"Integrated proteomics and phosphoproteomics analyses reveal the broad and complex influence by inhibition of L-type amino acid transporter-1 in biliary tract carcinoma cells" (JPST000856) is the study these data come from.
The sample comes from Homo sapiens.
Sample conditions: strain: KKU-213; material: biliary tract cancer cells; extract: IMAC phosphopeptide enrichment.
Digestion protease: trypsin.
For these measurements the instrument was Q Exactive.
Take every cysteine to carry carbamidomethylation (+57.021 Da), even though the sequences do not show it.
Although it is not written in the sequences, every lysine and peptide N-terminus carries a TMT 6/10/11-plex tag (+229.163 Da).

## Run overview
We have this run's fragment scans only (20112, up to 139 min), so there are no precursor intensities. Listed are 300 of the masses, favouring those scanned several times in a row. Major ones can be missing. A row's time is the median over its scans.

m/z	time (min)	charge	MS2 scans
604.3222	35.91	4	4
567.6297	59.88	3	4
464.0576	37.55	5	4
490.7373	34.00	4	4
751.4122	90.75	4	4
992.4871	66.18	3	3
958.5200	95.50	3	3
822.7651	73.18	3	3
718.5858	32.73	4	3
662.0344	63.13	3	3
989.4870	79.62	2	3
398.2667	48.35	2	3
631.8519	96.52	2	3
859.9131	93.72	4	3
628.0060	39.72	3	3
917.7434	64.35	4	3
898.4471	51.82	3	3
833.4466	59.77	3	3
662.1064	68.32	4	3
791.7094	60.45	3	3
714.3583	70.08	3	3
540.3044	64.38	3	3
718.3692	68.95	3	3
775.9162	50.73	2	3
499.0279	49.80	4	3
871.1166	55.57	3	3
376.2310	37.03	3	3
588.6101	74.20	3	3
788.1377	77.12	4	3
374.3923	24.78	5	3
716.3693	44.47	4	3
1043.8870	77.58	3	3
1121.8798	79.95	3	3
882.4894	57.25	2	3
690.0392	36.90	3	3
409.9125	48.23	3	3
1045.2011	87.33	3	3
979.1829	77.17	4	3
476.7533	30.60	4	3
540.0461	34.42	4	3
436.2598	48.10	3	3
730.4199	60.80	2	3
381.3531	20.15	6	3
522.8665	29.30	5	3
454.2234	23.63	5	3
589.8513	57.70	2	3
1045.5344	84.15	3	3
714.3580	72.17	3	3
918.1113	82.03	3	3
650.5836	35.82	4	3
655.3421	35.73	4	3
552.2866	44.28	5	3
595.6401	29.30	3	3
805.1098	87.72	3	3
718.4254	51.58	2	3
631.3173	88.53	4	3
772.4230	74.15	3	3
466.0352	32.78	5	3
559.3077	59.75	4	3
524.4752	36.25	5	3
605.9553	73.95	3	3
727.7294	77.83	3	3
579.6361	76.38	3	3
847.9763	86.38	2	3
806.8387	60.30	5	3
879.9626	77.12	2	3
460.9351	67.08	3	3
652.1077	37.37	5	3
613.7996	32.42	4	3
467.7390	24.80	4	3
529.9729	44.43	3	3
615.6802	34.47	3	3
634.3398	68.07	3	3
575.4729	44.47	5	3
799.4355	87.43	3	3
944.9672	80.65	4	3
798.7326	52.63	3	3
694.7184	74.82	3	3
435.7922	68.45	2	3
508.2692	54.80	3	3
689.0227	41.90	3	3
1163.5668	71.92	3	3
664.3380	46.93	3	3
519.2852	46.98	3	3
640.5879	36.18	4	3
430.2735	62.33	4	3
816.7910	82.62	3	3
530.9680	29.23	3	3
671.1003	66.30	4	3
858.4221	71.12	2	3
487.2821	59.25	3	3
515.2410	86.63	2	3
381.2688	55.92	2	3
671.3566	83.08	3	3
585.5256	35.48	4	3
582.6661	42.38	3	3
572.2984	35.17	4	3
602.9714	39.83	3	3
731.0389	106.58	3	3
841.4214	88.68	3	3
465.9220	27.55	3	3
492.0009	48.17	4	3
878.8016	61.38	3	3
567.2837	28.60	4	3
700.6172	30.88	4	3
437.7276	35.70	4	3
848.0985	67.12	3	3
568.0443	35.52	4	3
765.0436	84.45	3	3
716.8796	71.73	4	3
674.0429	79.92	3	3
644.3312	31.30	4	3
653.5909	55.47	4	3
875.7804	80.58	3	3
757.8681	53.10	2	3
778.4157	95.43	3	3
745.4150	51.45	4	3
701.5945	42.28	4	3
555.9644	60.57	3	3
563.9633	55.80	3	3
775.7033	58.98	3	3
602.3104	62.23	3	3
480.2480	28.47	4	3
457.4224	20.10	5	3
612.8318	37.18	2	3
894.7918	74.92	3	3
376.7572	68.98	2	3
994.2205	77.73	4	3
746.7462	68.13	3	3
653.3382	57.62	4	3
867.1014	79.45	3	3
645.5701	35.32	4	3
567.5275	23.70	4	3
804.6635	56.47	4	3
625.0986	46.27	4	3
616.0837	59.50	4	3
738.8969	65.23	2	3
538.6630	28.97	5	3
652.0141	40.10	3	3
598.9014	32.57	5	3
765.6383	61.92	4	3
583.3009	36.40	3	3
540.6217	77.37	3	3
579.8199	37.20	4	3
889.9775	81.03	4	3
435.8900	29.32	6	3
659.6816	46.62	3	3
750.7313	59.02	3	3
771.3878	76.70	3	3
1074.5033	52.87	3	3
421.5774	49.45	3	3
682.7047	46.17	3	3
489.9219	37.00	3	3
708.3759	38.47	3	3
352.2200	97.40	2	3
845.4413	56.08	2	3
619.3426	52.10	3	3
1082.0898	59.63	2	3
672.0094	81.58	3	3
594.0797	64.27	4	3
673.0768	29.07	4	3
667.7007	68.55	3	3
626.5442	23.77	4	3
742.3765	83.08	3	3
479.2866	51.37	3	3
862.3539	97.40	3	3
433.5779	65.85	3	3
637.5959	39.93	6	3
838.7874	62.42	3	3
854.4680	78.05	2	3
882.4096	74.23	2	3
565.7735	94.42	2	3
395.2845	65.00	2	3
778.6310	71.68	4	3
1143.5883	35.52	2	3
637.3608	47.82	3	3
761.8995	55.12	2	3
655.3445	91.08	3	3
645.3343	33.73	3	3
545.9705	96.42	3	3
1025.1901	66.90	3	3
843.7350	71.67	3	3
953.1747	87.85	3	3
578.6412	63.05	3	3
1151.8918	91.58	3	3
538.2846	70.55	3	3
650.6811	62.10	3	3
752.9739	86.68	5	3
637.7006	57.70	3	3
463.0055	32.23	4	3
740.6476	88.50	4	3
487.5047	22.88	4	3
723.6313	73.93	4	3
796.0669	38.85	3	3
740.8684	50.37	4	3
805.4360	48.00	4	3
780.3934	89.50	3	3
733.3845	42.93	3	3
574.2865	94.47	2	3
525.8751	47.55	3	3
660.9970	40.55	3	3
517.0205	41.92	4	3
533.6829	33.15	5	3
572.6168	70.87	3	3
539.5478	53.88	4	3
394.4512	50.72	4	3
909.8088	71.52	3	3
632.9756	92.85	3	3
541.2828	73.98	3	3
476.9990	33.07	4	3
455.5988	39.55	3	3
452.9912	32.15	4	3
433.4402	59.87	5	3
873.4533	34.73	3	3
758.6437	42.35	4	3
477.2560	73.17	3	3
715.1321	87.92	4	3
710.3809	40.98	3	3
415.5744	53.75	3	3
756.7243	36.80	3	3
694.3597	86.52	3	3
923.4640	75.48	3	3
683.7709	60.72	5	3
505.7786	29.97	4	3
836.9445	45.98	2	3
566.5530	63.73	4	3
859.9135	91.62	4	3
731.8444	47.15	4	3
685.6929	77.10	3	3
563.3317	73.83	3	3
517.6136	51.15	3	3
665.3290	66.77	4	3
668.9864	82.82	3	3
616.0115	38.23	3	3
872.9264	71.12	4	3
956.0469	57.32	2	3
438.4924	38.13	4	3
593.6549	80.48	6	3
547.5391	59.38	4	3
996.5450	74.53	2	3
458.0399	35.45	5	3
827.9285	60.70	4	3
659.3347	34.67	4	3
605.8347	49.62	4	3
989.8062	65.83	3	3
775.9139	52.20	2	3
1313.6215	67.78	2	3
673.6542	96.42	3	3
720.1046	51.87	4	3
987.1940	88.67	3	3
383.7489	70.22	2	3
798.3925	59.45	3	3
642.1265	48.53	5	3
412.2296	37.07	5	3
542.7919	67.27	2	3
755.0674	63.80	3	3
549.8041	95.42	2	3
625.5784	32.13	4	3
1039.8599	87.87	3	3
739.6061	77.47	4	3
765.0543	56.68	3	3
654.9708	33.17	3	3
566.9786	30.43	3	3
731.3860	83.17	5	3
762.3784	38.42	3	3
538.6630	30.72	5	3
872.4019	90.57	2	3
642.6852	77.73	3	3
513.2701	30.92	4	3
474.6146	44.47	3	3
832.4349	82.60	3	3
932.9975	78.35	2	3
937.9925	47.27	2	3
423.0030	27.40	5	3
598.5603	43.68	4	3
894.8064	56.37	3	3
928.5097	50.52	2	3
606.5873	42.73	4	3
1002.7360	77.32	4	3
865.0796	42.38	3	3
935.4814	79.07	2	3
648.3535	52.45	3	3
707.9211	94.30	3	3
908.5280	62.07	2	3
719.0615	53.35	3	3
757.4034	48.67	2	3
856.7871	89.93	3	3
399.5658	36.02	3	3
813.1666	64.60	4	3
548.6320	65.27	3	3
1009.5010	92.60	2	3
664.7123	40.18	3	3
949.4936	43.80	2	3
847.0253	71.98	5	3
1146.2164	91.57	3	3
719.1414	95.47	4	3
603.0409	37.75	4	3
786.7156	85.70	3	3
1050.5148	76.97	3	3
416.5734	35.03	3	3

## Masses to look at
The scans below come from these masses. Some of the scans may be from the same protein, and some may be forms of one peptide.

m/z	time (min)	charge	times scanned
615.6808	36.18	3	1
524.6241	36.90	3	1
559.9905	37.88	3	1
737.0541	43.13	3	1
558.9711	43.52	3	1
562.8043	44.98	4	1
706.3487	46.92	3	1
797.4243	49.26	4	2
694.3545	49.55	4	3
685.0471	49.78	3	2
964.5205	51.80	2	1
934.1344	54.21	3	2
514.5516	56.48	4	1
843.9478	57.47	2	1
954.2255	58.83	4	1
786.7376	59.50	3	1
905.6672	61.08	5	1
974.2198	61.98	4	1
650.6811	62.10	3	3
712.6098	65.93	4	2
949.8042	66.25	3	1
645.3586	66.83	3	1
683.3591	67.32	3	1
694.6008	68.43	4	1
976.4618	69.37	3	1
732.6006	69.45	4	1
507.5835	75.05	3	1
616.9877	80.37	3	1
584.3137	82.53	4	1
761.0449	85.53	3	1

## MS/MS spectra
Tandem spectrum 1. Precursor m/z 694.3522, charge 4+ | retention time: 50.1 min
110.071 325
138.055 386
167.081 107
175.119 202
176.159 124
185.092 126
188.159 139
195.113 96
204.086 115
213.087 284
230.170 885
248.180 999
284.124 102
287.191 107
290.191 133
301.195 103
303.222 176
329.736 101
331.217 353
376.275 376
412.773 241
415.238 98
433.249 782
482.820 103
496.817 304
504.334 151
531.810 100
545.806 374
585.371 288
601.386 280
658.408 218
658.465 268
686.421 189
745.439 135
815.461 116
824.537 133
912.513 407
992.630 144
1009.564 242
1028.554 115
Fragment annotation: none made
Peptide call: no peptide assigned

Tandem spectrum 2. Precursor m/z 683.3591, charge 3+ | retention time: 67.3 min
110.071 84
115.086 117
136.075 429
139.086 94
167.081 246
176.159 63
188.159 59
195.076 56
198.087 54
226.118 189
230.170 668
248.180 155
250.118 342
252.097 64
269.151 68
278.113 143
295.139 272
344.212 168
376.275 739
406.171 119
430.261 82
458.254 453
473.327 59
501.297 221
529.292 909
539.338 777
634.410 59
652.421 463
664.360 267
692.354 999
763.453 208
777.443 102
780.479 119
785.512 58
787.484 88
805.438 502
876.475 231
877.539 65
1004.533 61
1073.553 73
Fragment annotation: 376.275 is y1; 539.338 is y2; 652.421 is y3; 780.479 is y4; 877.539 is y5; 344.212 is b1; 458.254 is b2; 529.292 is b3; 692.354 is b4; 805.438 is b5; 876.475 is b6; 1004.533 is b7; 634.410 is y3-H2O; 763.453 is y4-NH3; 1073.553 is b8-H3PO4; 430.261 is a2; 501.297 is a3; 664.360 is a4; 777.443 is a5; 226.118 is PQ internal; 136.075 is imm. Y; 230.170 is intact tag
Peptide call: NNAYLAQS(+79.97)PQLYK
Match confidence: almost certain
Alternatives: nothing close

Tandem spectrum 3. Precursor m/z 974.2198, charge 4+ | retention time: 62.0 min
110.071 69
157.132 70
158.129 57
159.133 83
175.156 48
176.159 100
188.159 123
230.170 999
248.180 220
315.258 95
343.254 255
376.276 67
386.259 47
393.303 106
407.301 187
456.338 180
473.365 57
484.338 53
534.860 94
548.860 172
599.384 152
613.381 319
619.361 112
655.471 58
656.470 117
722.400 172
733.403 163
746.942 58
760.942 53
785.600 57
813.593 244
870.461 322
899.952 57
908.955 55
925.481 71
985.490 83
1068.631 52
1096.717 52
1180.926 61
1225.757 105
Fragment annotation: 619.361 is y3; 733.403 is y4; 870.461 is y5; 985.490 is y6; 722.400 is y8²⁺; 908.955 is y11²⁺; 343.254 is b1; 456.338 is b2; 813.593 is b3; 407.301 is b3²⁺; 484.338 is b5²⁺; 1096.717 is b6; 548.860 is b6²⁺; 1225.757 is b7; 613.381 is b7²⁺; 899.952 is y11-H2O²⁺; 760.942 is b10-H3PO4²⁺; 315.258 is a1; 785.600 is a3; 110.071 is imm. H; 230.170 is intact tag
Peptide call: LLKPGEEPS(+79.97)EY(+79.97)TDEEDTKDHNKQD
Match confidence: about even
Alternatives: LLKPGEEPS(+79.97)EYT(+79.97)DEEDTKDHNKQD [about even]; LLKPGEEPSEY(+79.97)T(+79.97)DEEDTKDHNKQD [less likely]
The fragments leave the site open.

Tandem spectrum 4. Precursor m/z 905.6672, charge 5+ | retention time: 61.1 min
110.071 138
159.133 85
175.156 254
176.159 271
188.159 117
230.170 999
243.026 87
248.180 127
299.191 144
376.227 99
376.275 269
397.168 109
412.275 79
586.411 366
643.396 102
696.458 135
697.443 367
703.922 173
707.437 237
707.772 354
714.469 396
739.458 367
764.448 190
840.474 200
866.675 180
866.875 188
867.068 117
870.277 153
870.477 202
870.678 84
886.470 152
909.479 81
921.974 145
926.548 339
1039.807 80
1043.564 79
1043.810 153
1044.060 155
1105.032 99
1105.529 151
Fragment annotation: 376.275 is y1; 586.411 is y3; 714.469 is y4; 926.548 is y6; 739.458 is y9²⁺; 707.437 is y13³⁺; 397.168 is b1; 696.458 is y4-H2O; 697.443 is y4-NH3; 412.275 is b2-H3PO4; 921.974 is b12-H3PO4²⁺; 643.396 is PTSK internal; 764.448 is PPKPD internal; 110.071 is imm. H; 230.170 is intact tag; 707.772 is y13³⁺ isotope
Peptide call: S(+79.97)LENETLNKEEDCHS(+79.97)PTSKPPKPDQPLK
Match confidence: more likely than not
Alternatives: S(+79.97)LENETLNKEEDCHSPTS(+79.97)KPPKPDQPLK [less likely]; S(+79.97)LENETLNKEEDCHSPT(+79.97)SKPPKPDQPLK [less likely]
The fragments leave the site open.

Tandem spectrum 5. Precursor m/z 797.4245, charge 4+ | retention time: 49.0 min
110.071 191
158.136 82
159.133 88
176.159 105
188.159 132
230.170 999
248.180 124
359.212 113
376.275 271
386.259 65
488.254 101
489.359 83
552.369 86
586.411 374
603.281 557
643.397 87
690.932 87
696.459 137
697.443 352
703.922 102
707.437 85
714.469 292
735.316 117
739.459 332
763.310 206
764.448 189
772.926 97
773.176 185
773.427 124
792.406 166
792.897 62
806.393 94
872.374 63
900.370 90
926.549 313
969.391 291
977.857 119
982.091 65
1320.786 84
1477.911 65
Fragment annotation: 376.275 is y1; 489.359 is y2; 586.411 is y3; 714.469 is y4; 926.549 is y6; 690.932 is y8²⁺; 1477.911 is y9; 739.459 is y9²⁺; 707.437 is y13³⁺; 359.212 is b1; 488.254 is b2; 603.281 is b3; 763.310 is b4; 900.370 is b5; 696.459 is y4-H2O; 697.443 is y4-NH3; 969.391 is b6-H3PO4; 806.393 is b10-H3PO4²⁺; 735.316 is a4; 872.374 is a5; 772.926 is prec-H3PO4⁴⁺; 552.369 is KPP internal; 643.397 is PTSK internal; 764.448 is PPKPD internal; 110.071 is imm. H; 230.170 is intact tag; 773.176 is prec-H3PO4⁴⁺ isotope; 773.427 is prec-H3PO4⁴⁺ 2nd isotope
Peptide call: EEDCHS(+79.97)PTSKPPKPDQPLK
Match confidence: highly likely
Alternatives: EEDCHSPT(+79.97)SKPPKPDQPLK [less likely]
The fragments leave the site open.

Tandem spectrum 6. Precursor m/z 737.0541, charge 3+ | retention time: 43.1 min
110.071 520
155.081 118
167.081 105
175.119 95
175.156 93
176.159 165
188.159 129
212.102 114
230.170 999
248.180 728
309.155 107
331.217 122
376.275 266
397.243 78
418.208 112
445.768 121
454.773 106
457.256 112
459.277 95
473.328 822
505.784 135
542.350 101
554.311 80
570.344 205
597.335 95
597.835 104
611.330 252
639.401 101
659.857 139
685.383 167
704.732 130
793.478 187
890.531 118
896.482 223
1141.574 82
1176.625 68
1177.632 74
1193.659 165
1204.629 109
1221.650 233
Fragment annotation: 376.275 is y1; 473.328 is y2; 331.217 is b1; 459.277 is b2; 457.256 is b7²⁺; 505.784 is b8²⁺; 554.311 is b9²⁺; 1221.650 is b10; 611.330 is b10²⁺; 659.857 is b11²⁺; 542.350 is y3-H3PO4; 639.401 is y4-H3PO4; 793.478 is y6-H3PO4; 397.243 is y6-H3PO4²⁺; 890.531 is y7-H3PO4; 445.768 is y7-H3PO4²⁺; 685.383 is b4-NH3; 896.482 is b7-NH3; 1204.629 is b10-NH3; 1193.659 is a10; 155.081 is PG internal; 212.102 is PN internal; 309.155 is PPN internal; 230.170 is intact tag
Peptide call: TQSRPGGPPNPPGPS(+79.97)PK
Match confidence: almost certain
Alternatives: nothing close

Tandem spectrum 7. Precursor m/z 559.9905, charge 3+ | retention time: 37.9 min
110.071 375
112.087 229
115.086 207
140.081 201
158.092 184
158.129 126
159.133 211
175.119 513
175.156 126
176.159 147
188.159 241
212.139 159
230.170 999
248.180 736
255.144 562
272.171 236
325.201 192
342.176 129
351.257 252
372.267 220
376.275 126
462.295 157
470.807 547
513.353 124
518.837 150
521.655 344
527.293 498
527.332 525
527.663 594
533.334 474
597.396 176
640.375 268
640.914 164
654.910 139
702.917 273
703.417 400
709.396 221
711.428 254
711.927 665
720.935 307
Fragment annotation: 175.119 is y1; 272.171 is y2; 527.293 is y5; 640.375 is y6; 372.267 is b2²⁺; 158.092 is y1-NH3; 255.144 is y2-NH3; 342.176 is y3-NH3; 709.396 is y7-H3PO4; 470.807 is b4-H3PO4²⁺; 654.910 is b8-H3PO4²⁺; 527.332 is prec-H3PO4³⁺; 112.087 is imm. R-NH3; 230.170 is intact tag; 527.663 is prec-H3PO4³⁺ isotope
Peptide call: KRQS(+79.97)LPASPR
Match confidence: almost certain
Alternatives: nothing close

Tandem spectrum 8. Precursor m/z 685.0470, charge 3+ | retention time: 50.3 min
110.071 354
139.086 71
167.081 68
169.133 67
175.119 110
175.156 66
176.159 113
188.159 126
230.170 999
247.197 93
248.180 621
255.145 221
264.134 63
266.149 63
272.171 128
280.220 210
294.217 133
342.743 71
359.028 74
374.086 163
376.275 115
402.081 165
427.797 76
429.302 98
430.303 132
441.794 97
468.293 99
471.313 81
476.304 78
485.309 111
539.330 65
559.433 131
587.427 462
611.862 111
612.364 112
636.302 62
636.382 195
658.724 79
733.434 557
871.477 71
Fragment annotation: 175.119 is y1; 272.171 is y2; 468.293 is y4; 539.330 is y5; 636.382 is y6; 733.434 is y7; 587.427 is b1; 294.217 is b1²⁺; 342.743 is b2²⁺; 441.794 is b4²⁺; 485.309 is b5²⁺; 255.145 is y2-NH3; 476.304 is b5-H2O²⁺; 611.862 is b8-H3PO4²⁺; 559.433 is a1; 266.149 is PPA internal; 230.170 is intact tag; 612.364 is b8-H3PO4²⁺ isotope
Peptide call: KPPTSPSS(+79.97)PPAPVPR
Match confidence: about even
Alternatives: KPPTS(+79.97)PSSPPAPVPR [less likely]; KPPTSPS(+79.97)SPPAPVPR [less likely]
The fragments leave the site open.

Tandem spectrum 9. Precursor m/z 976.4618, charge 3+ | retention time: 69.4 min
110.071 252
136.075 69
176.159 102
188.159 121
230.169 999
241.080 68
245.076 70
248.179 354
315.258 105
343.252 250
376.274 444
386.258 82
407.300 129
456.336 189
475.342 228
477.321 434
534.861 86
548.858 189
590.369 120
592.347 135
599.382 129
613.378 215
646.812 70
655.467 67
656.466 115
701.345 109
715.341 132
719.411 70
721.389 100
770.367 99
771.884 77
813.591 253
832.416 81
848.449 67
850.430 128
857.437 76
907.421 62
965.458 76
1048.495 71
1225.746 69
Fragment annotation: 376.274 is y1; 477.321 is y2; 592.347 is y3; 721.389 is y4; 850.430 is y5; 965.458 is y6; 343.252 is b1; 456.336 is b2; 813.591 is b3; 407.300 is b3²⁺; 548.858 is b6²⁺; 1225.746 is b7; 613.378 is b7²⁺; 832.416 is y5-H2O; 1048.495 is y7-H3PO4; 315.258 is a1; 245.076 is DE internal; 136.075 is imm. Y; 230.169 is intact tag
Peptide call: LLKPGEEPS(+79.97)EYT(+79.97)DEEDTK
Match confidence: more likely than not
Alternatives: LLKPGEEPSEY(+79.97)T(+79.97)DEEDTK [less likely]; LLKPGEEPS(+79.97)EY(+79.97)TDEEDTK [less likely]
The fragments leave the site open.

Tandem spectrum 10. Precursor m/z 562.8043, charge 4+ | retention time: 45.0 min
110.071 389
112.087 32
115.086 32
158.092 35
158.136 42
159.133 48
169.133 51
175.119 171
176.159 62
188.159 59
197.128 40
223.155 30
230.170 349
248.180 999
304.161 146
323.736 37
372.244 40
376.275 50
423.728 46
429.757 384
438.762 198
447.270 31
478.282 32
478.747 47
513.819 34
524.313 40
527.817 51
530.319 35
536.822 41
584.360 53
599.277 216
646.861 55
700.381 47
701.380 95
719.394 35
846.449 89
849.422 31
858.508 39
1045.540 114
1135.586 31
Fragment annotation: 175.119 is y1; 429.757 is y6²⁺; 478.282 is y7²⁺; 527.817 is y8²⁺; 646.861 is y10²⁺; 158.092 is y1-NH3; 858.508 is b5-H3PO4; 110.071 is imm. H
Peptide call: LVFT(+79.97)WHTVPERERIR
Match confidence: about even
Alternatives: LVFTWHT(+79.97)VPERERIR [less likely]
The fragments leave the site open.

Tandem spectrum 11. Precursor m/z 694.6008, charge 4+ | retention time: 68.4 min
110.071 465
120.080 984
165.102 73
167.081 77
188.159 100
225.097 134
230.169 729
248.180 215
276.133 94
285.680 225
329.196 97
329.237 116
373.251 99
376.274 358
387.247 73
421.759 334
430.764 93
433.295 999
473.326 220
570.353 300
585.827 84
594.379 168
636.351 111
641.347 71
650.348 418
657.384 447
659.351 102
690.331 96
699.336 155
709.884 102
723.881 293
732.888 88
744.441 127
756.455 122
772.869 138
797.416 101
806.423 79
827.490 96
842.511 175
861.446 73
Fragment annotation: 376.274 is y1; 433.295 is y2; 570.353 is y3; 285.680 is y3²⁺; 657.384 is y4; 329.196 is y4²⁺; 756.455 is y5; 827.490 is y6; 387.247 is b3²⁺; 699.336 is b9²⁺; 772.869 is b10²⁺; 842.511 is b4-H3PO4; 421.759 is b4-H3PO4²⁺; 585.827 is b8-H3PO4²⁺; 650.348 is b9-H3PO4²⁺; 690.331 is b9-H2O²⁺; 723.881 is b10-H3PO4²⁺; 797.416 is b11-H3PO4²⁺; 861.446 is b12-H3PO4²⁺; 225.097 is SH internal; 276.133 is FQ internal; 110.071 is imm. H; 120.080 is imm. F; 230.169 is intact tag
Peptide call: GKES(+79.97)PGSSEFFQEAVSHGK
Match confidence: highly likely
Alternatives: GKESPGSS(+79.97)EFFQEAVSHGK [less likely]; GKESPGS(+79.97)SEFFQEAVSHGK [less likely]
The fragments leave the site open.

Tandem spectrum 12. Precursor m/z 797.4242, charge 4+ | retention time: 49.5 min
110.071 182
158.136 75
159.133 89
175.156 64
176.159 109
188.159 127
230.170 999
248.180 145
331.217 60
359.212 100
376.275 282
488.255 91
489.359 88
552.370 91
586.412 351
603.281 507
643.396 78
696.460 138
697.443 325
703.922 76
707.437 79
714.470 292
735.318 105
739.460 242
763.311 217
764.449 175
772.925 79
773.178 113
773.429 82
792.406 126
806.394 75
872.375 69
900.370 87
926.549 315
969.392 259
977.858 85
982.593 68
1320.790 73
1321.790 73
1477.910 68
The same precursor as scan 5. Recurring here: that scan's y1, y2, y3, y4, y6, y9, y9²⁺ and y13³⁺.
Fragment annotation: 376.275 is y1; 489.359 is y2; 586.412 is y3; 714.470 is y4; 926.549 is y6; 1477.910 is y9; 739.460 is y9²⁺; 707.437 is y13³⁺; 359.212 is b1; 488.255 is b2; 603.281 is b3; 763.311 is b4; 900.370 is b5; 696.460 is y4-H2O; 697.443 is y4-NH3; 969.392 is b6-H3PO4; 806.394 is b10-H3PO4²⁺; 331.217 is a1; 735.318 is a4; 872.375 is a5; 772.925 is prec-H3PO4⁴⁺; 552.370 is KPP internal; 643.396 is PTSK internal; 764.449 is PPKPD internal; 110.071 is imm. H; 230.170 is intact tag; 773.178 is prec-H3PO4⁴⁺ isotope; 773.429 is prec-H3PO4⁴⁺ 2nd isotope
Peptide call: EEDCHS(+79.97)PTSKPPKPDQPLK
Match confidence: highly likely
Alternatives: EEDCHSPT(+79.97)SKPPKPDQPLK [less likely]; EEDCHSPTS(+79.97)KPPKPDQPLK [less likely]
The fragments leave the site open.

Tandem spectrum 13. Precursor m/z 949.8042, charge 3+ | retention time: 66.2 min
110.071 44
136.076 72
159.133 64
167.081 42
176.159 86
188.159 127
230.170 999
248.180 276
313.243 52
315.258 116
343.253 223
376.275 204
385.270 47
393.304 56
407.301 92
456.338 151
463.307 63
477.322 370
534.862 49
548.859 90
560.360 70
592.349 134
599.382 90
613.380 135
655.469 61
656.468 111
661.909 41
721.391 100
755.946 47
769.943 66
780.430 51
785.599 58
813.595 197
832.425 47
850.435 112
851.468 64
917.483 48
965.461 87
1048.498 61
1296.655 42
Fragment annotation: 376.275 is y1; 477.322 is y2; 592.349 is y3; 721.391 is y4; 850.435 is y5; 965.461 is y6; 343.253 is b1; 456.338 is b2; 813.595 is b3; 407.301 is b3²⁺; 548.859 is b6²⁺; 613.380 is b7²⁺; 661.909 is b8²⁺; 769.943 is b10²⁺; 851.468 is b11²⁺; 832.425 is y5-H2O; 1048.498 is y7-H3PO4; 315.258 is a1; 785.599 is a3; 136.076 is imm. Y; 230.170 is intact tag
Peptide call: LLKPGEEPSEYT(+79.97)DEEDTK
Match confidence: more likely than not
Alternatives: LLKPGEEPSEY(+79.97)TDEEDTK [less likely]
The fragments leave the site open.

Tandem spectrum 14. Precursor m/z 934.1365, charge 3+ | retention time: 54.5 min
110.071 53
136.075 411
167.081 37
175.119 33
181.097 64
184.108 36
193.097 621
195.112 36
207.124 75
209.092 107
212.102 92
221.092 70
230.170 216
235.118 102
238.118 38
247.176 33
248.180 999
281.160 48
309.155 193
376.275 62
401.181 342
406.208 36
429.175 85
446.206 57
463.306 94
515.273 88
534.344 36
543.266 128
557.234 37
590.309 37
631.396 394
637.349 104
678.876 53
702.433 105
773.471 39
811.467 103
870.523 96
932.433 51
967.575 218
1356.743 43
Fragment annotation: none made
Peptide call: not identified

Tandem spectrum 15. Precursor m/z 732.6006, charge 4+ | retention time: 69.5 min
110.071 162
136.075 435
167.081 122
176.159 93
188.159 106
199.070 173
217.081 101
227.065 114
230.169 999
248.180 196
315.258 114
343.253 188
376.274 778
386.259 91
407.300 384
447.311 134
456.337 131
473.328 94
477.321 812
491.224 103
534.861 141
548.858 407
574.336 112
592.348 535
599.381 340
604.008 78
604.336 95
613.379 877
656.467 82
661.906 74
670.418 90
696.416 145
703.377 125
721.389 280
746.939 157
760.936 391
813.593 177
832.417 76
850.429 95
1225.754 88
Fragment annotation: 376.274 is y1; 477.321 is y2; 592.348 is y3; 721.389 is y4; 850.429 is y5; 343.253 is b1; 456.337 is b2; 813.593 is b3; 407.300 is b3²⁺; 548.858 is b6²⁺; 1225.754 is b7; 613.379 is b7²⁺; 661.906 is b8²⁺; 574.336 is y3-H2O; 703.377 is y4-H2O; 832.417 is y5-H2O; 447.311 is b4-NH3²⁺; 696.416 is b9-H3PO4²⁺; 760.936 is b10-H3PO4²⁺; 315.258 is a1; 199.070 is DT-H2O internal; 217.081 is DT internal; 136.075 is imm. Y; 230.169 is intact tag
Peptide call: LLKPGEEPS(+79.97)EYT(+79.97)DEEDTK
Match confidence: more likely than not
Alternatives: LLKPGEEPS(+79.97)EY(+79.97)TDEEDTK [less likely]
The fragments leave the site open.

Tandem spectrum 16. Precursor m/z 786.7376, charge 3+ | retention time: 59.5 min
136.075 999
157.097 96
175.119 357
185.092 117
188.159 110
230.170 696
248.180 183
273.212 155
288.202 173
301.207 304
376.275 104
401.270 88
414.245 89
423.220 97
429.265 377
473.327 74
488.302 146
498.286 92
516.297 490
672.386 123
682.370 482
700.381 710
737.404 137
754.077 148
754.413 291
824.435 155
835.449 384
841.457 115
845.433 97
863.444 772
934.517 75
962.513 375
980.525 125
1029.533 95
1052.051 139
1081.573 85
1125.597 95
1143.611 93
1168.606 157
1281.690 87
Fragment annotation: 175.119 is y1; 288.202 is y2; 301.207 is b1; 429.265 is b2; 516.297 is b3; 700.381 is b5; 863.444 is b6; 962.513 is b7; 414.245 is y4-H3PO4; 841.457 is y8-H3PO4; 824.435 is y16-H3PO4²⁺; 498.286 is b3-H2O; 682.370 is b5-H2O; 845.433 is b6-H2O; 273.212 is a1; 401.270 is a2; 488.302 is a3; 672.386 is a5; 835.449 is a6; 934.517 is a7; 754.077 is prec-H3PO4³⁺; 157.097 is GV internal; 185.092 is SP internal; 136.075 is imm. Y; 230.170 is intact tag; 754.413 is prec-H3PO4³⁺ isotope
Peptide call: AQSPSYVISTGVSPSRGS(+79.97)LR
Match confidence: about even
Alternatives: AQSPSYVISTGVS(+79.97)PSRGSLR [less likely]; AQSPSYVISTGVSPS(+79.97)RGSLR [less likely]
The fragments leave the site open.

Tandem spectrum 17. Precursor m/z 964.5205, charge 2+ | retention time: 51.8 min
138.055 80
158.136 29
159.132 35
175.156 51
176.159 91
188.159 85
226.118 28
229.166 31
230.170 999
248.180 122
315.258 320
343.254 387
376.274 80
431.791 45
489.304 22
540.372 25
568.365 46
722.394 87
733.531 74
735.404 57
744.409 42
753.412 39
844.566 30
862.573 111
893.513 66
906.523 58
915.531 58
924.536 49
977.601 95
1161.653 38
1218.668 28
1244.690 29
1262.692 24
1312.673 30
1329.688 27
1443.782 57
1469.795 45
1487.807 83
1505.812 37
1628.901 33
Fragment annotation: 376.274 is y1; 733.531 is y2; 862.573 is y3; 977.601 is y4; 343.254 is b1; 568.365 is b3; 844.566 is y3-H2O; 1161.653 is y6-H3PO4; 1262.692 is y7-H3PO4; 1487.807 is y9-H3PO4; 744.409 is y9-H3PO4²⁺; 315.258 is a1; 540.372 is a3; 915.531 is prec-H3PO4²⁺; 230.170 is intact tag
Peptide call: LPQTS(+79.97)DDEKK
Match confidence: more likely than not
Alternatives: LPQT(+79.97)SDDEKK [less likely]
The fragments leave the site open.

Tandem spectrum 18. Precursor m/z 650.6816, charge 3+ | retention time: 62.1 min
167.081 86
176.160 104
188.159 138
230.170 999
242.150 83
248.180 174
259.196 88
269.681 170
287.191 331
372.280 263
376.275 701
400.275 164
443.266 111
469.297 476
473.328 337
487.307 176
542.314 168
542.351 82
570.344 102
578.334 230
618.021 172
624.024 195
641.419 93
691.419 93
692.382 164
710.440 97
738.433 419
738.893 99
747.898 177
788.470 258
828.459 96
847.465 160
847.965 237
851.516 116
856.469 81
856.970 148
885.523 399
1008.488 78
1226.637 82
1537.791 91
Fragment annotation: 376.275 is y1; 578.334 is y3; 691.419 is y4; 788.470 is y5; 885.523 is y6; 443.266 is y6²⁺; 692.382 is y10²⁺; 287.191 is b1; 400.275 is b2; 469.297 is b3-H3PO4; 738.893 is b12-H3PO4²⁺; 259.196 is a1; 372.280 is a2; 618.021 is prec-H3PO4³⁺; 230.170 is intact tag
Peptide call: GIS(+79.97)PMNRPPLSDK
Match confidence: almost certain
Alternatives: nothing close

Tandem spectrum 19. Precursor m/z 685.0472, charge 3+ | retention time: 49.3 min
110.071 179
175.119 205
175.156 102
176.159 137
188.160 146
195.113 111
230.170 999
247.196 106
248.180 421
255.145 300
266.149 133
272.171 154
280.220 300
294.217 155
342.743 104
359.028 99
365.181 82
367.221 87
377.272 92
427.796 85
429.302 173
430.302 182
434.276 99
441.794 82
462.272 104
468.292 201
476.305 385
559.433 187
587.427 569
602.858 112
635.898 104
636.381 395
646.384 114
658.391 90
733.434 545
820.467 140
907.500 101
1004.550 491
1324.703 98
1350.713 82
Fragment annotation: 175.119 is y1; 272.171 is y2; 468.292 is y4; 636.381 is y6; 733.434 is y7; 367.221 is y7²⁺; 820.467 is y8; 907.500 is y9; 1004.550 is y10; 587.427 is b1; 294.217 is b1²⁺; 342.743 is b2²⁺; 441.794 is b4²⁺; 255.145 is y2-NH3; 476.305 is b5-H3PO4²⁺; 559.433 is a1; 195.113 is PP internal; 266.149 is PPA internal; 462.272 is PPAPV internal; 230.170 is intact tag
Peptide call: KPPTS(+79.97)PSSPPAPVPR
Match confidence: almost certain
Alternatives: nothing close

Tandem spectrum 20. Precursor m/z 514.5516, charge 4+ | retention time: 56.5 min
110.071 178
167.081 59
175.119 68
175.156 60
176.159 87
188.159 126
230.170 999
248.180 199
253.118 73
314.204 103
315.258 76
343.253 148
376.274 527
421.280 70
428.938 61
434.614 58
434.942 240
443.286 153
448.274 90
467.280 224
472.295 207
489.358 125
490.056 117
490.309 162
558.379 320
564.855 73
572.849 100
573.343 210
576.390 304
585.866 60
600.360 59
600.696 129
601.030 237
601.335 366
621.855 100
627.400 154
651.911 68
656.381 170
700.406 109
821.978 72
Fragment annotation: 376.274 is y1; 489.358 is y2; 343.253 is b1; 472.295 is b2; 601.335 is b3; 700.406 is b4; 564.855 is b6²⁺; 428.938 is b7³⁺; 467.280 is b8³⁺; 558.379 is y3-H3PO4; 315.258 is a1; 573.343 is a3; 490.056 is prec-H3PO4⁴⁺; 230.170 is intact tag; 490.309 is prec-H3PO4⁴⁺ isotope
Peptide call: LEEVAKRN(+0.98)S(+79.97)LK
Match confidence: about even
Alternatives: LEEVAKRNS(+79.97)LK at M+1 [less likely]
Deamidation and a 13C precursor both add about 1 Da.

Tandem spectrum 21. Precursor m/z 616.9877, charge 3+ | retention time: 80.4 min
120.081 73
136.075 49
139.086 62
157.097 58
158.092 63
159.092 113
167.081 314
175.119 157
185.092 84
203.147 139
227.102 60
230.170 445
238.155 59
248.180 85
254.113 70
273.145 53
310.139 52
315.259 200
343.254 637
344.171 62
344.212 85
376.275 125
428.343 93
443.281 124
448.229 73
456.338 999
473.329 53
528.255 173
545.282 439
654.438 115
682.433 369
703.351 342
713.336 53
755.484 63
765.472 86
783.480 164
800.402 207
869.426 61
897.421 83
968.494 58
Fragment annotation: 175.119 is y1; 448.229 is y3; 545.282 is y4; 273.145 is y4²⁺; 703.351 is y6; 800.402 is y7; 343.254 is b1; 456.338 is b2; 682.433 is b4; 783.480 is b5; 158.092 is y1-NH3; 344.171 is y2-NH3; 528.255 is y4-NH3; 869.426 is y8-H3PO4; 968.494 is y9-H3PO4; 765.472 is b5-H2O; 315.259 is a1; 428.343 is a2; 654.438 is a4; 755.484 is a5; 157.097 is PS-CO internal; 167.081 is PS-H2O internal; 185.092 is PS internal; 227.102 is PE internal; 159.092 is imm. W; 230.170 is intact tag
Peptide call: LLPETVS(+79.97)PSAPSWR
Match confidence: almost certain
Alternatives: nothing close

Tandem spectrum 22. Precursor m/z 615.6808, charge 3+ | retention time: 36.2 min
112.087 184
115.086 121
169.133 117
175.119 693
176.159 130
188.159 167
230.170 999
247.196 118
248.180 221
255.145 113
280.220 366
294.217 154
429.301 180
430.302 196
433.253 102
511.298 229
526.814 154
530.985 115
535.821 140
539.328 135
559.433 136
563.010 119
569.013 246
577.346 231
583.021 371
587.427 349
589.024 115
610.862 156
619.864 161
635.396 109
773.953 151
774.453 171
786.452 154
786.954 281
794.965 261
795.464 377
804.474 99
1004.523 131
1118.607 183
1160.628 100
Fragment annotation: 175.119 is y1; 587.427 is b1; 294.217 is b1²⁺; 1160.628 is y12-H3PO4; 526.814 is b7-H3PO4²⁺; 610.862 is b9-H3PO4²⁺; 559.433 is a1; 583.021 is prec-H3PO4³⁺; 112.087 is imm. R-NH3; 230.170 is intact tag
Peptide call: KPNAGGS(+79.97)PAPVRR
Match confidence: highly likely
Alternatives: nothing close

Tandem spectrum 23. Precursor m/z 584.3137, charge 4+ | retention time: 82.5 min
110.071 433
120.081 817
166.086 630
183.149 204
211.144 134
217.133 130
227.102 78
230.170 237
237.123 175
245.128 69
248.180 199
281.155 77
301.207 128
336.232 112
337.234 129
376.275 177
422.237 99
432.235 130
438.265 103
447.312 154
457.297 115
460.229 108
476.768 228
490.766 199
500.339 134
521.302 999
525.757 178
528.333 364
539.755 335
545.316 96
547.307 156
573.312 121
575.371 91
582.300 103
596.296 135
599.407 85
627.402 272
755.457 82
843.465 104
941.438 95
Fragment annotation: none made
Peptide call: no confident match

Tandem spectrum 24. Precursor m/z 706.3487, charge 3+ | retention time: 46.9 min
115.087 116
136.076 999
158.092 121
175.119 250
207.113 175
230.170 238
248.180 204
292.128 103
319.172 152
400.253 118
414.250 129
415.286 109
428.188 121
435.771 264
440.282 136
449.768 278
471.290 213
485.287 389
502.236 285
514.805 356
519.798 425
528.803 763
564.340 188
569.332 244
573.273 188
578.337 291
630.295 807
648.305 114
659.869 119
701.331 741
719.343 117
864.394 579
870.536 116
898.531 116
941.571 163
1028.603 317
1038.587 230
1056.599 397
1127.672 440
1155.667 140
Fragment annotation: 175.119 is y1; 319.172 is y3; 414.250 is b6²⁺; 898.531 is b7; 449.768 is b7²⁺; 485.287 is b8²⁺; 1056.599 is b9; 528.803 is b9²⁺; 1155.667 is b10; 578.337 is b10²⁺; 659.869 is b11²⁺; 158.092 is y1-NH3; 502.236 is y6-H3PO4; 573.273 is y7-H3PO4; 630.295 is y8-H3PO4; 701.331 is y9-H3PO4; 864.394 is y10-H3PO4; 440.282 is b2-NH3; 1038.587 is b9-H2O; 519.798 is b9-H2O²⁺; 569.332 is b10-H2O²⁺; 870.536 is a7; 1028.603 is a9; 1127.672 is a10; 292.128 is YAG internal; 136.076 is imm. Y; 230.170 is intact tag
Peptide call: ARPVSSAASVYAGAGGS(+79.97)GSR
Match confidence: highly likely
Alternatives: ARPVSSAASVYAGAGGSGS(+79.97)R [less likely]
The fragments leave the site open.

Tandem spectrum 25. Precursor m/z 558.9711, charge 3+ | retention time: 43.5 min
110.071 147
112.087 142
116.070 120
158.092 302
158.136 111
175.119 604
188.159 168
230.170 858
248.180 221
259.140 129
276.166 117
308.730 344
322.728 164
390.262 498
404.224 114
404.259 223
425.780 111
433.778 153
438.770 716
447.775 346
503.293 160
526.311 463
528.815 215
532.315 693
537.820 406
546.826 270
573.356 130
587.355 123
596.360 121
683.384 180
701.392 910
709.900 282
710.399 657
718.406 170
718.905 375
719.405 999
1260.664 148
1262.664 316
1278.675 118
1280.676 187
Fragment annotation: 175.119 is y1; 276.166 is y2; 404.224 is y3; 503.293 is y4; 701.392 is y6; 322.728 is b2²⁺; 404.259 is b3²⁺; 158.092 is y1-NH3; 259.140 is y2-NH3; 683.384 is y6-H2O; 438.770 is b4-H3PO4²⁺; 537.820 is b6-H3PO4²⁺; 587.355 is b7-H3PO4²⁺; 526.311 is prec-H3PO4³⁺; 112.087 is imm. R-NH3; 230.170 is intact tag
Peptide call: GKYS(+79.97)PTVQTR
Match confidence: almost certain
Alternatives: nothing close

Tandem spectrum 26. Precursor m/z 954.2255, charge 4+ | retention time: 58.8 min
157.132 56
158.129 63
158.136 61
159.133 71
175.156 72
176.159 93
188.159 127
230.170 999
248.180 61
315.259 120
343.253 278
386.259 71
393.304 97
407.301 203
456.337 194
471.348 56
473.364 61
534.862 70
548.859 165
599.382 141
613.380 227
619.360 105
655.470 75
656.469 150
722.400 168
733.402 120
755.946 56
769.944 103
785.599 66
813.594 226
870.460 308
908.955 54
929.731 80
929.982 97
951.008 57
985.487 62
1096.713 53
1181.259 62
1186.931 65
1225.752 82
Fragment annotation: 619.360 is y3; 733.402 is y4; 870.460 is y5; 985.487 is y6; 722.400 is y8²⁺; 908.955 is y11²⁺; 343.253 is b1; 456.337 is b2; 813.594 is b3; 407.301 is b3²⁺; 1096.713 is b6; 548.859 is b6²⁺; 1225.752 is b7; 613.380 is b7²⁺; 769.944 is b10²⁺; 315.259 is a1; 785.599 is a3; 929.731 is prec-H3PO4⁴⁺; 471.348 is LK internal; 230.170 is intact tag; 929.982 is prec-H3PO4⁴⁺ isotope
Peptide call: LLKPGEEPSEYT(+79.97)DEEDTKDHNKQD
Match confidence: about even
Alternatives: LLKPGEEPSEY(+79.97)TDEEDTKDHNKQD [about even]; LLKPGEEPS(+79.97)EYTDEEDTKDHNKQD [less likely]
The fragments leave the site open.

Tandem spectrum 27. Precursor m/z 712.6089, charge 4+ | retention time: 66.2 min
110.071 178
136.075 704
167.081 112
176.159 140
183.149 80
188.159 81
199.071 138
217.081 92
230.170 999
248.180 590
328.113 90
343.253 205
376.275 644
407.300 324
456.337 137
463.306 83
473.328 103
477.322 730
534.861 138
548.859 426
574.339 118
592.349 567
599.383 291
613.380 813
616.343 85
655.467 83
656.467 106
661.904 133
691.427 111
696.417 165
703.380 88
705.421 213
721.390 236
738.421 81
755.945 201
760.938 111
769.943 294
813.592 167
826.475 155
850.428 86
Fragment annotation: 376.275 is y1; 477.322 is y2; 592.349 is y3; 721.390 is y4; 850.428 is y5; 343.253 is b1; 456.337 is b2; 813.592 is b3; 407.300 is b3²⁺; 548.859 is b6²⁺; 613.380 is b7²⁺; 661.904 is b8²⁺; 705.421 is b9²⁺; 769.943 is b10²⁺; 574.339 is y3-H2O; 703.380 is y4-H2O; 696.417 is b9-H2O²⁺; 760.938 is b10-H2O²⁺; 199.071 is SE-H2O internal; 217.081 is SE internal; 136.075 is imm. Y; 230.170 is intact tag
Peptide call: LLKPGEEPSEYT(+79.97)DEEDTK
Match confidence: about even
Alternatives: LLKPGEEPSEY(+79.97)TDEEDTK [less likely]; LLKPGEEPS(+79.97)EYTDEEDTK [less likely]
The fragments leave the site open.

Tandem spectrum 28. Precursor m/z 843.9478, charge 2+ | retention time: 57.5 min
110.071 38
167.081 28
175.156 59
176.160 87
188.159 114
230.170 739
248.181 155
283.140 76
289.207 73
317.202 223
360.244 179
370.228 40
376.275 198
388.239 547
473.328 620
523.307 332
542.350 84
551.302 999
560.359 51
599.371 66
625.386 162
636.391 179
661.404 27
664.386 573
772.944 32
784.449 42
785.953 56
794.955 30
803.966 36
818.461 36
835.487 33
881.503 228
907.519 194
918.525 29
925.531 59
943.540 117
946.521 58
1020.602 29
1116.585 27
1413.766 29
Fragment annotation: 376.275 is y1; 473.328 is y2; 560.359 is y3; 317.202 is b1; 388.239 is b2; 551.302 is b3; 664.386 is b4; 818.461 is b6; 946.521 is b7; 542.350 is y3-H2O; 925.531 is y7-H3PO4; 370.228 is b2-H2O; 1116.585 is b9-H3PO4; 289.207 is a1; 360.244 is a2; 523.307 is a3; 636.391 is a4; 918.525 is a7; 794.955 is prec-H3PO4²⁺; 283.140 is PGQ internal; 230.170 is intact tag
Peptide call: SAYLPGQT(+79.97)SPK
Match confidence: more likely than not
Alternatives: SAYLPGQTS(+79.97)PK [less likely]
The fragments leave the site open.

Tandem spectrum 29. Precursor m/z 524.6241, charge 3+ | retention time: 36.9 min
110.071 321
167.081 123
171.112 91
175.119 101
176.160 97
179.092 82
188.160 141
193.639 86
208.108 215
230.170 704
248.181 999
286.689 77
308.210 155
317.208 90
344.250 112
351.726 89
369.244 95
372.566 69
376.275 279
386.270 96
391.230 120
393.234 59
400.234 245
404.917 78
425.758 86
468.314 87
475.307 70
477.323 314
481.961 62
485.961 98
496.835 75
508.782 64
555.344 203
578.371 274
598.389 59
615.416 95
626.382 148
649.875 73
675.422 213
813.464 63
Fragment annotation: 376.275 is y1; 477.323 is y2; 578.371 is y3; 675.422 is y4; 386.270 is b1; 193.639 is b1²⁺; 286.689 is b3²⁺; 468.314 is b2-NH3; 555.344 is b3-NH3; 626.382 is b4-NH3; 400.234 is b6-H3PO4²⁺; 230.170 is intact tag
Peptide call: RVSASS(+79.97)PTTK
Match confidence: more likely than not
Alternatives: RVSAS(+79.97)SPTTK [less likely]
The fragments leave the site open.

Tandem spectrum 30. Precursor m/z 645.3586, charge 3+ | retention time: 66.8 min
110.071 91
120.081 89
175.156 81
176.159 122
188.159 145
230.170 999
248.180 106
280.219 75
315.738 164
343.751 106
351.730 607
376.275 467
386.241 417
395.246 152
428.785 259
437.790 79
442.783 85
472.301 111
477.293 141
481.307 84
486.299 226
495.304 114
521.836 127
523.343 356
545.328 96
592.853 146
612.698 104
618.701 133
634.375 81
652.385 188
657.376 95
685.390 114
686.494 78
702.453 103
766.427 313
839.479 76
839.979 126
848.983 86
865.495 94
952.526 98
Fragment annotation: 376.275 is y1; 523.343 is y2; 652.385 is y3; 766.427 is y4; 865.495 is y5; 952.526 is y6; 702.453 is b2; 351.730 is b2²⁺; 634.375 is y3-H2O; 386.241 is b3-H3PO4²⁺; 442.783 is b4-H3PO4²⁺; 486.299 is b5-H3PO4²⁺; 592.853 is b7-H3PO4²⁺; 657.376 is b8-H3PO4²⁺; 612.698 is prec-H3PO4³⁺; 120.081 is imm. F; 230.170 is intact tag
Peptide call: KDS(+79.97)LSVNEFK
Match confidence: almost certain
Alternatives: nothing close

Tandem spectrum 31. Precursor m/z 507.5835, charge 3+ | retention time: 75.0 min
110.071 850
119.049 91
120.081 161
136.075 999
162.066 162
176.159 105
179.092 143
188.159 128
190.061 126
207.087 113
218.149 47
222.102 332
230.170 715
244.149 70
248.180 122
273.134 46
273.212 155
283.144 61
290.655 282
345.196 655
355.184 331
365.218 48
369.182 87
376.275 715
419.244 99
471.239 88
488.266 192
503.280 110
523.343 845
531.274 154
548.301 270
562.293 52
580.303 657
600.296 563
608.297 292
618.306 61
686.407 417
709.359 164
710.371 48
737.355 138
Fragment annotation: 376.275 is y1; 523.343 is y2; 686.407 is y3; 345.196 is b1; 531.274 is b2; 600.296 is b3-H3PO4; 737.355 is b4-H3PO4; 369.182 is b4-H3PO4²⁺; 503.280 is a2; 110.071 is imm. H; 120.081 is imm. F; 136.075 is imm. Y; 230.170 is intact tag
Peptide call: DWS(+79.97)HYFK
Match confidence: almost certain
Alternatives: nothing close

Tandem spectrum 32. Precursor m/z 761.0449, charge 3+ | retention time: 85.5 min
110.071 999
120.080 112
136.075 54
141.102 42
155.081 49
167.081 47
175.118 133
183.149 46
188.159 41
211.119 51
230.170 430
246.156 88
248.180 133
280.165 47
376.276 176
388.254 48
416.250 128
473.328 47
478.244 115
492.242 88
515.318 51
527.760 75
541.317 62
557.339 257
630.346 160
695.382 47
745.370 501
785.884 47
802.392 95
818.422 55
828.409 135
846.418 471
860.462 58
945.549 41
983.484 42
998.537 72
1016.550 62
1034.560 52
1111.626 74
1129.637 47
Fragment annotation: 175.118 is y1; 246.156 is y2; 557.339 is y5; 416.250 is b1; 515.318 is b2; 630.346 is b3; 745.370 is b4; 846.418 is b5; 983.484 is b6; 492.242 is b6²⁺; 527.760 is b7²⁺; 860.462 is y8-H3PO4; 1016.550 is y10-H3PO4; 1129.637 is y11-H3PO4; 828.409 is b5-H2O; 388.254 is a1; 818.422 is a5; 110.071 is imm. H; 120.080 is imm. F; 230.170 is intact tag
Peptide call: WVDDTHALGVFSS(+79.97)PITAR
Match confidence: more likely than not
Alternatives: WVDDTHALGVFS(+79.97)SPITAR [less likely]
The fragments leave the site open.

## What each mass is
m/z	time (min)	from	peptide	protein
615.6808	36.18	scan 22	KPNAGGS(+79.97)PAPVRR	MAP7D1
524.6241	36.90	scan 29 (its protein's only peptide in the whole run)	RVSASS(+79.97)PTTK (site uncertain)	PHF20 (rests on one peptide)
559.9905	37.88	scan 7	KRQS(+79.97)LPASPR	MAP7D1
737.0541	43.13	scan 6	TQSRPGGPPNPPGPS(+79.97)PK	WIZ
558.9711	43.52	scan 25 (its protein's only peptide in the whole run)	GKYS(+79.97)PTVQTR	PPL (rests on one peptide)
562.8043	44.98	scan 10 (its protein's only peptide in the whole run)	LVFT(+79.97)WHTVPERERIR (uncertain)	GALNT12, if the peptide is right (rests on one peptide)
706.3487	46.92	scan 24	ARPVSSAASVYAGAGGS(+79.97)GSR (site uncertain)	KRT18 (or a close relative)
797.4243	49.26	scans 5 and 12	EEDCHS(+79.97)PTSKPPKPDQPLK (site uncertain)	EIF4B
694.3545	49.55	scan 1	unlabelled	-
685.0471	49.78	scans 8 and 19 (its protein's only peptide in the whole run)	KPPTS(+79.97)PSSPPAPVPR	NPHP4 (rests on one peptide)
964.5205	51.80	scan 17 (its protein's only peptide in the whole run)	LPQTS(+79.97)DDEKK (site uncertain)	SLIRP (rests on one peptide)
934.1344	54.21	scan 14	unlabelled	-
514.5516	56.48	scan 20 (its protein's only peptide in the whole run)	LEEVAKRN(+0.98)S(+79.97)LK (uncertain)	CYB5B (rests on one peptide)
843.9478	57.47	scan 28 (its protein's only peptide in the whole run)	SAYLPGQT(+79.97)SPK (site uncertain)	BTBD7 (rests on one peptide)
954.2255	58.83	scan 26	LLKPGEEPSEYT(+79.97)DEEDTKDHNKQD (site uncertain)	PGRMC2
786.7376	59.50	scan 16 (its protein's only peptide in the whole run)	AQSPSYVISTGVSPSRGS(+79.97)LR (site uncertain)	PKP4 (rests on one peptide)
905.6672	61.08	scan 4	S(+79.97)LENETLNKEEDCHS(+79.97)PTSKPPKPDQPLK (site uncertain)	EIF4B
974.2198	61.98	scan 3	LLKPGEEPS(+79.97)EY(+79.97)TDEEDTKDHNKQD (site uncertain)	PGRMC2
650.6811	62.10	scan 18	GIS(+79.97)PMNRPPLSDK	FYTTD1
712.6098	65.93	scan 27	LLKPGEEPSEYT(+79.97)DEEDTK (site uncertain)	PGRMC2
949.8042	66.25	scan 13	LLKPGEEPSEYT(+79.97)DEEDTK (site uncertain)	PGRMC2
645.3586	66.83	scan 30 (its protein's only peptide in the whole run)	KDS(+79.97)LSVNEFK	S100A13 (rests on one peptide)
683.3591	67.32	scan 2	NNAYLAQS(+79.97)PQLYK	DARS1
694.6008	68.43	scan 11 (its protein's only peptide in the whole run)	GKES(+79.97)PGSSEFFQEAVSHGK (site uncertain)	MIER1 (rests on one peptide)
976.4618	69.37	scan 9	LLKPGEEPS(+79.97)EYT(+79.97)DEEDTK (site uncertain)	PGRMC2
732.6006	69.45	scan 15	LLKPGEEPS(+79.97)EYT(+79.97)DEEDTK (site uncertain)	PGRMC2
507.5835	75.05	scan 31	DWS(+79.97)HYFK	KRT18 (or a close relative)
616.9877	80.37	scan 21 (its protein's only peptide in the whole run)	LLPETVS(+79.97)PSAPSWR	CBX6 (rests on one peptide)
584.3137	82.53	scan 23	unlabelled	-
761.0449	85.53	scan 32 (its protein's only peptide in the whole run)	WVDDTHALGVFSS(+79.97)PITAR (site uncertain)	R3HCC1L (rests on one peptide)

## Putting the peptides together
- Scans 3, 9, 13, 15, 26 and 27: 2 peptides of Membrane-associated progesterone receptor component 2 (PGRMC2, O15173). These scans cover residues 200-223 of its 223 residues.
- Scans 4, 5 and 12: 2 peptides of Eukaryotic translation initiation factor 4B (EIF4B, P23588). These scans cover residues 445-472 of its 611 residues.
- Scans 7 and 22: 2 peptides of MAP7 domain-containing protein 1 (MAP7D1, Q3KQU3). These scans cover residues 393-405 and 439-448 of its 841 residues.
- Scans 24 and 31: 2 peptides of Keratin, type I cytoskeletal 18 (KRT18, P05783). These scans cover residues 26-45 and 125-131 of its 430 residues.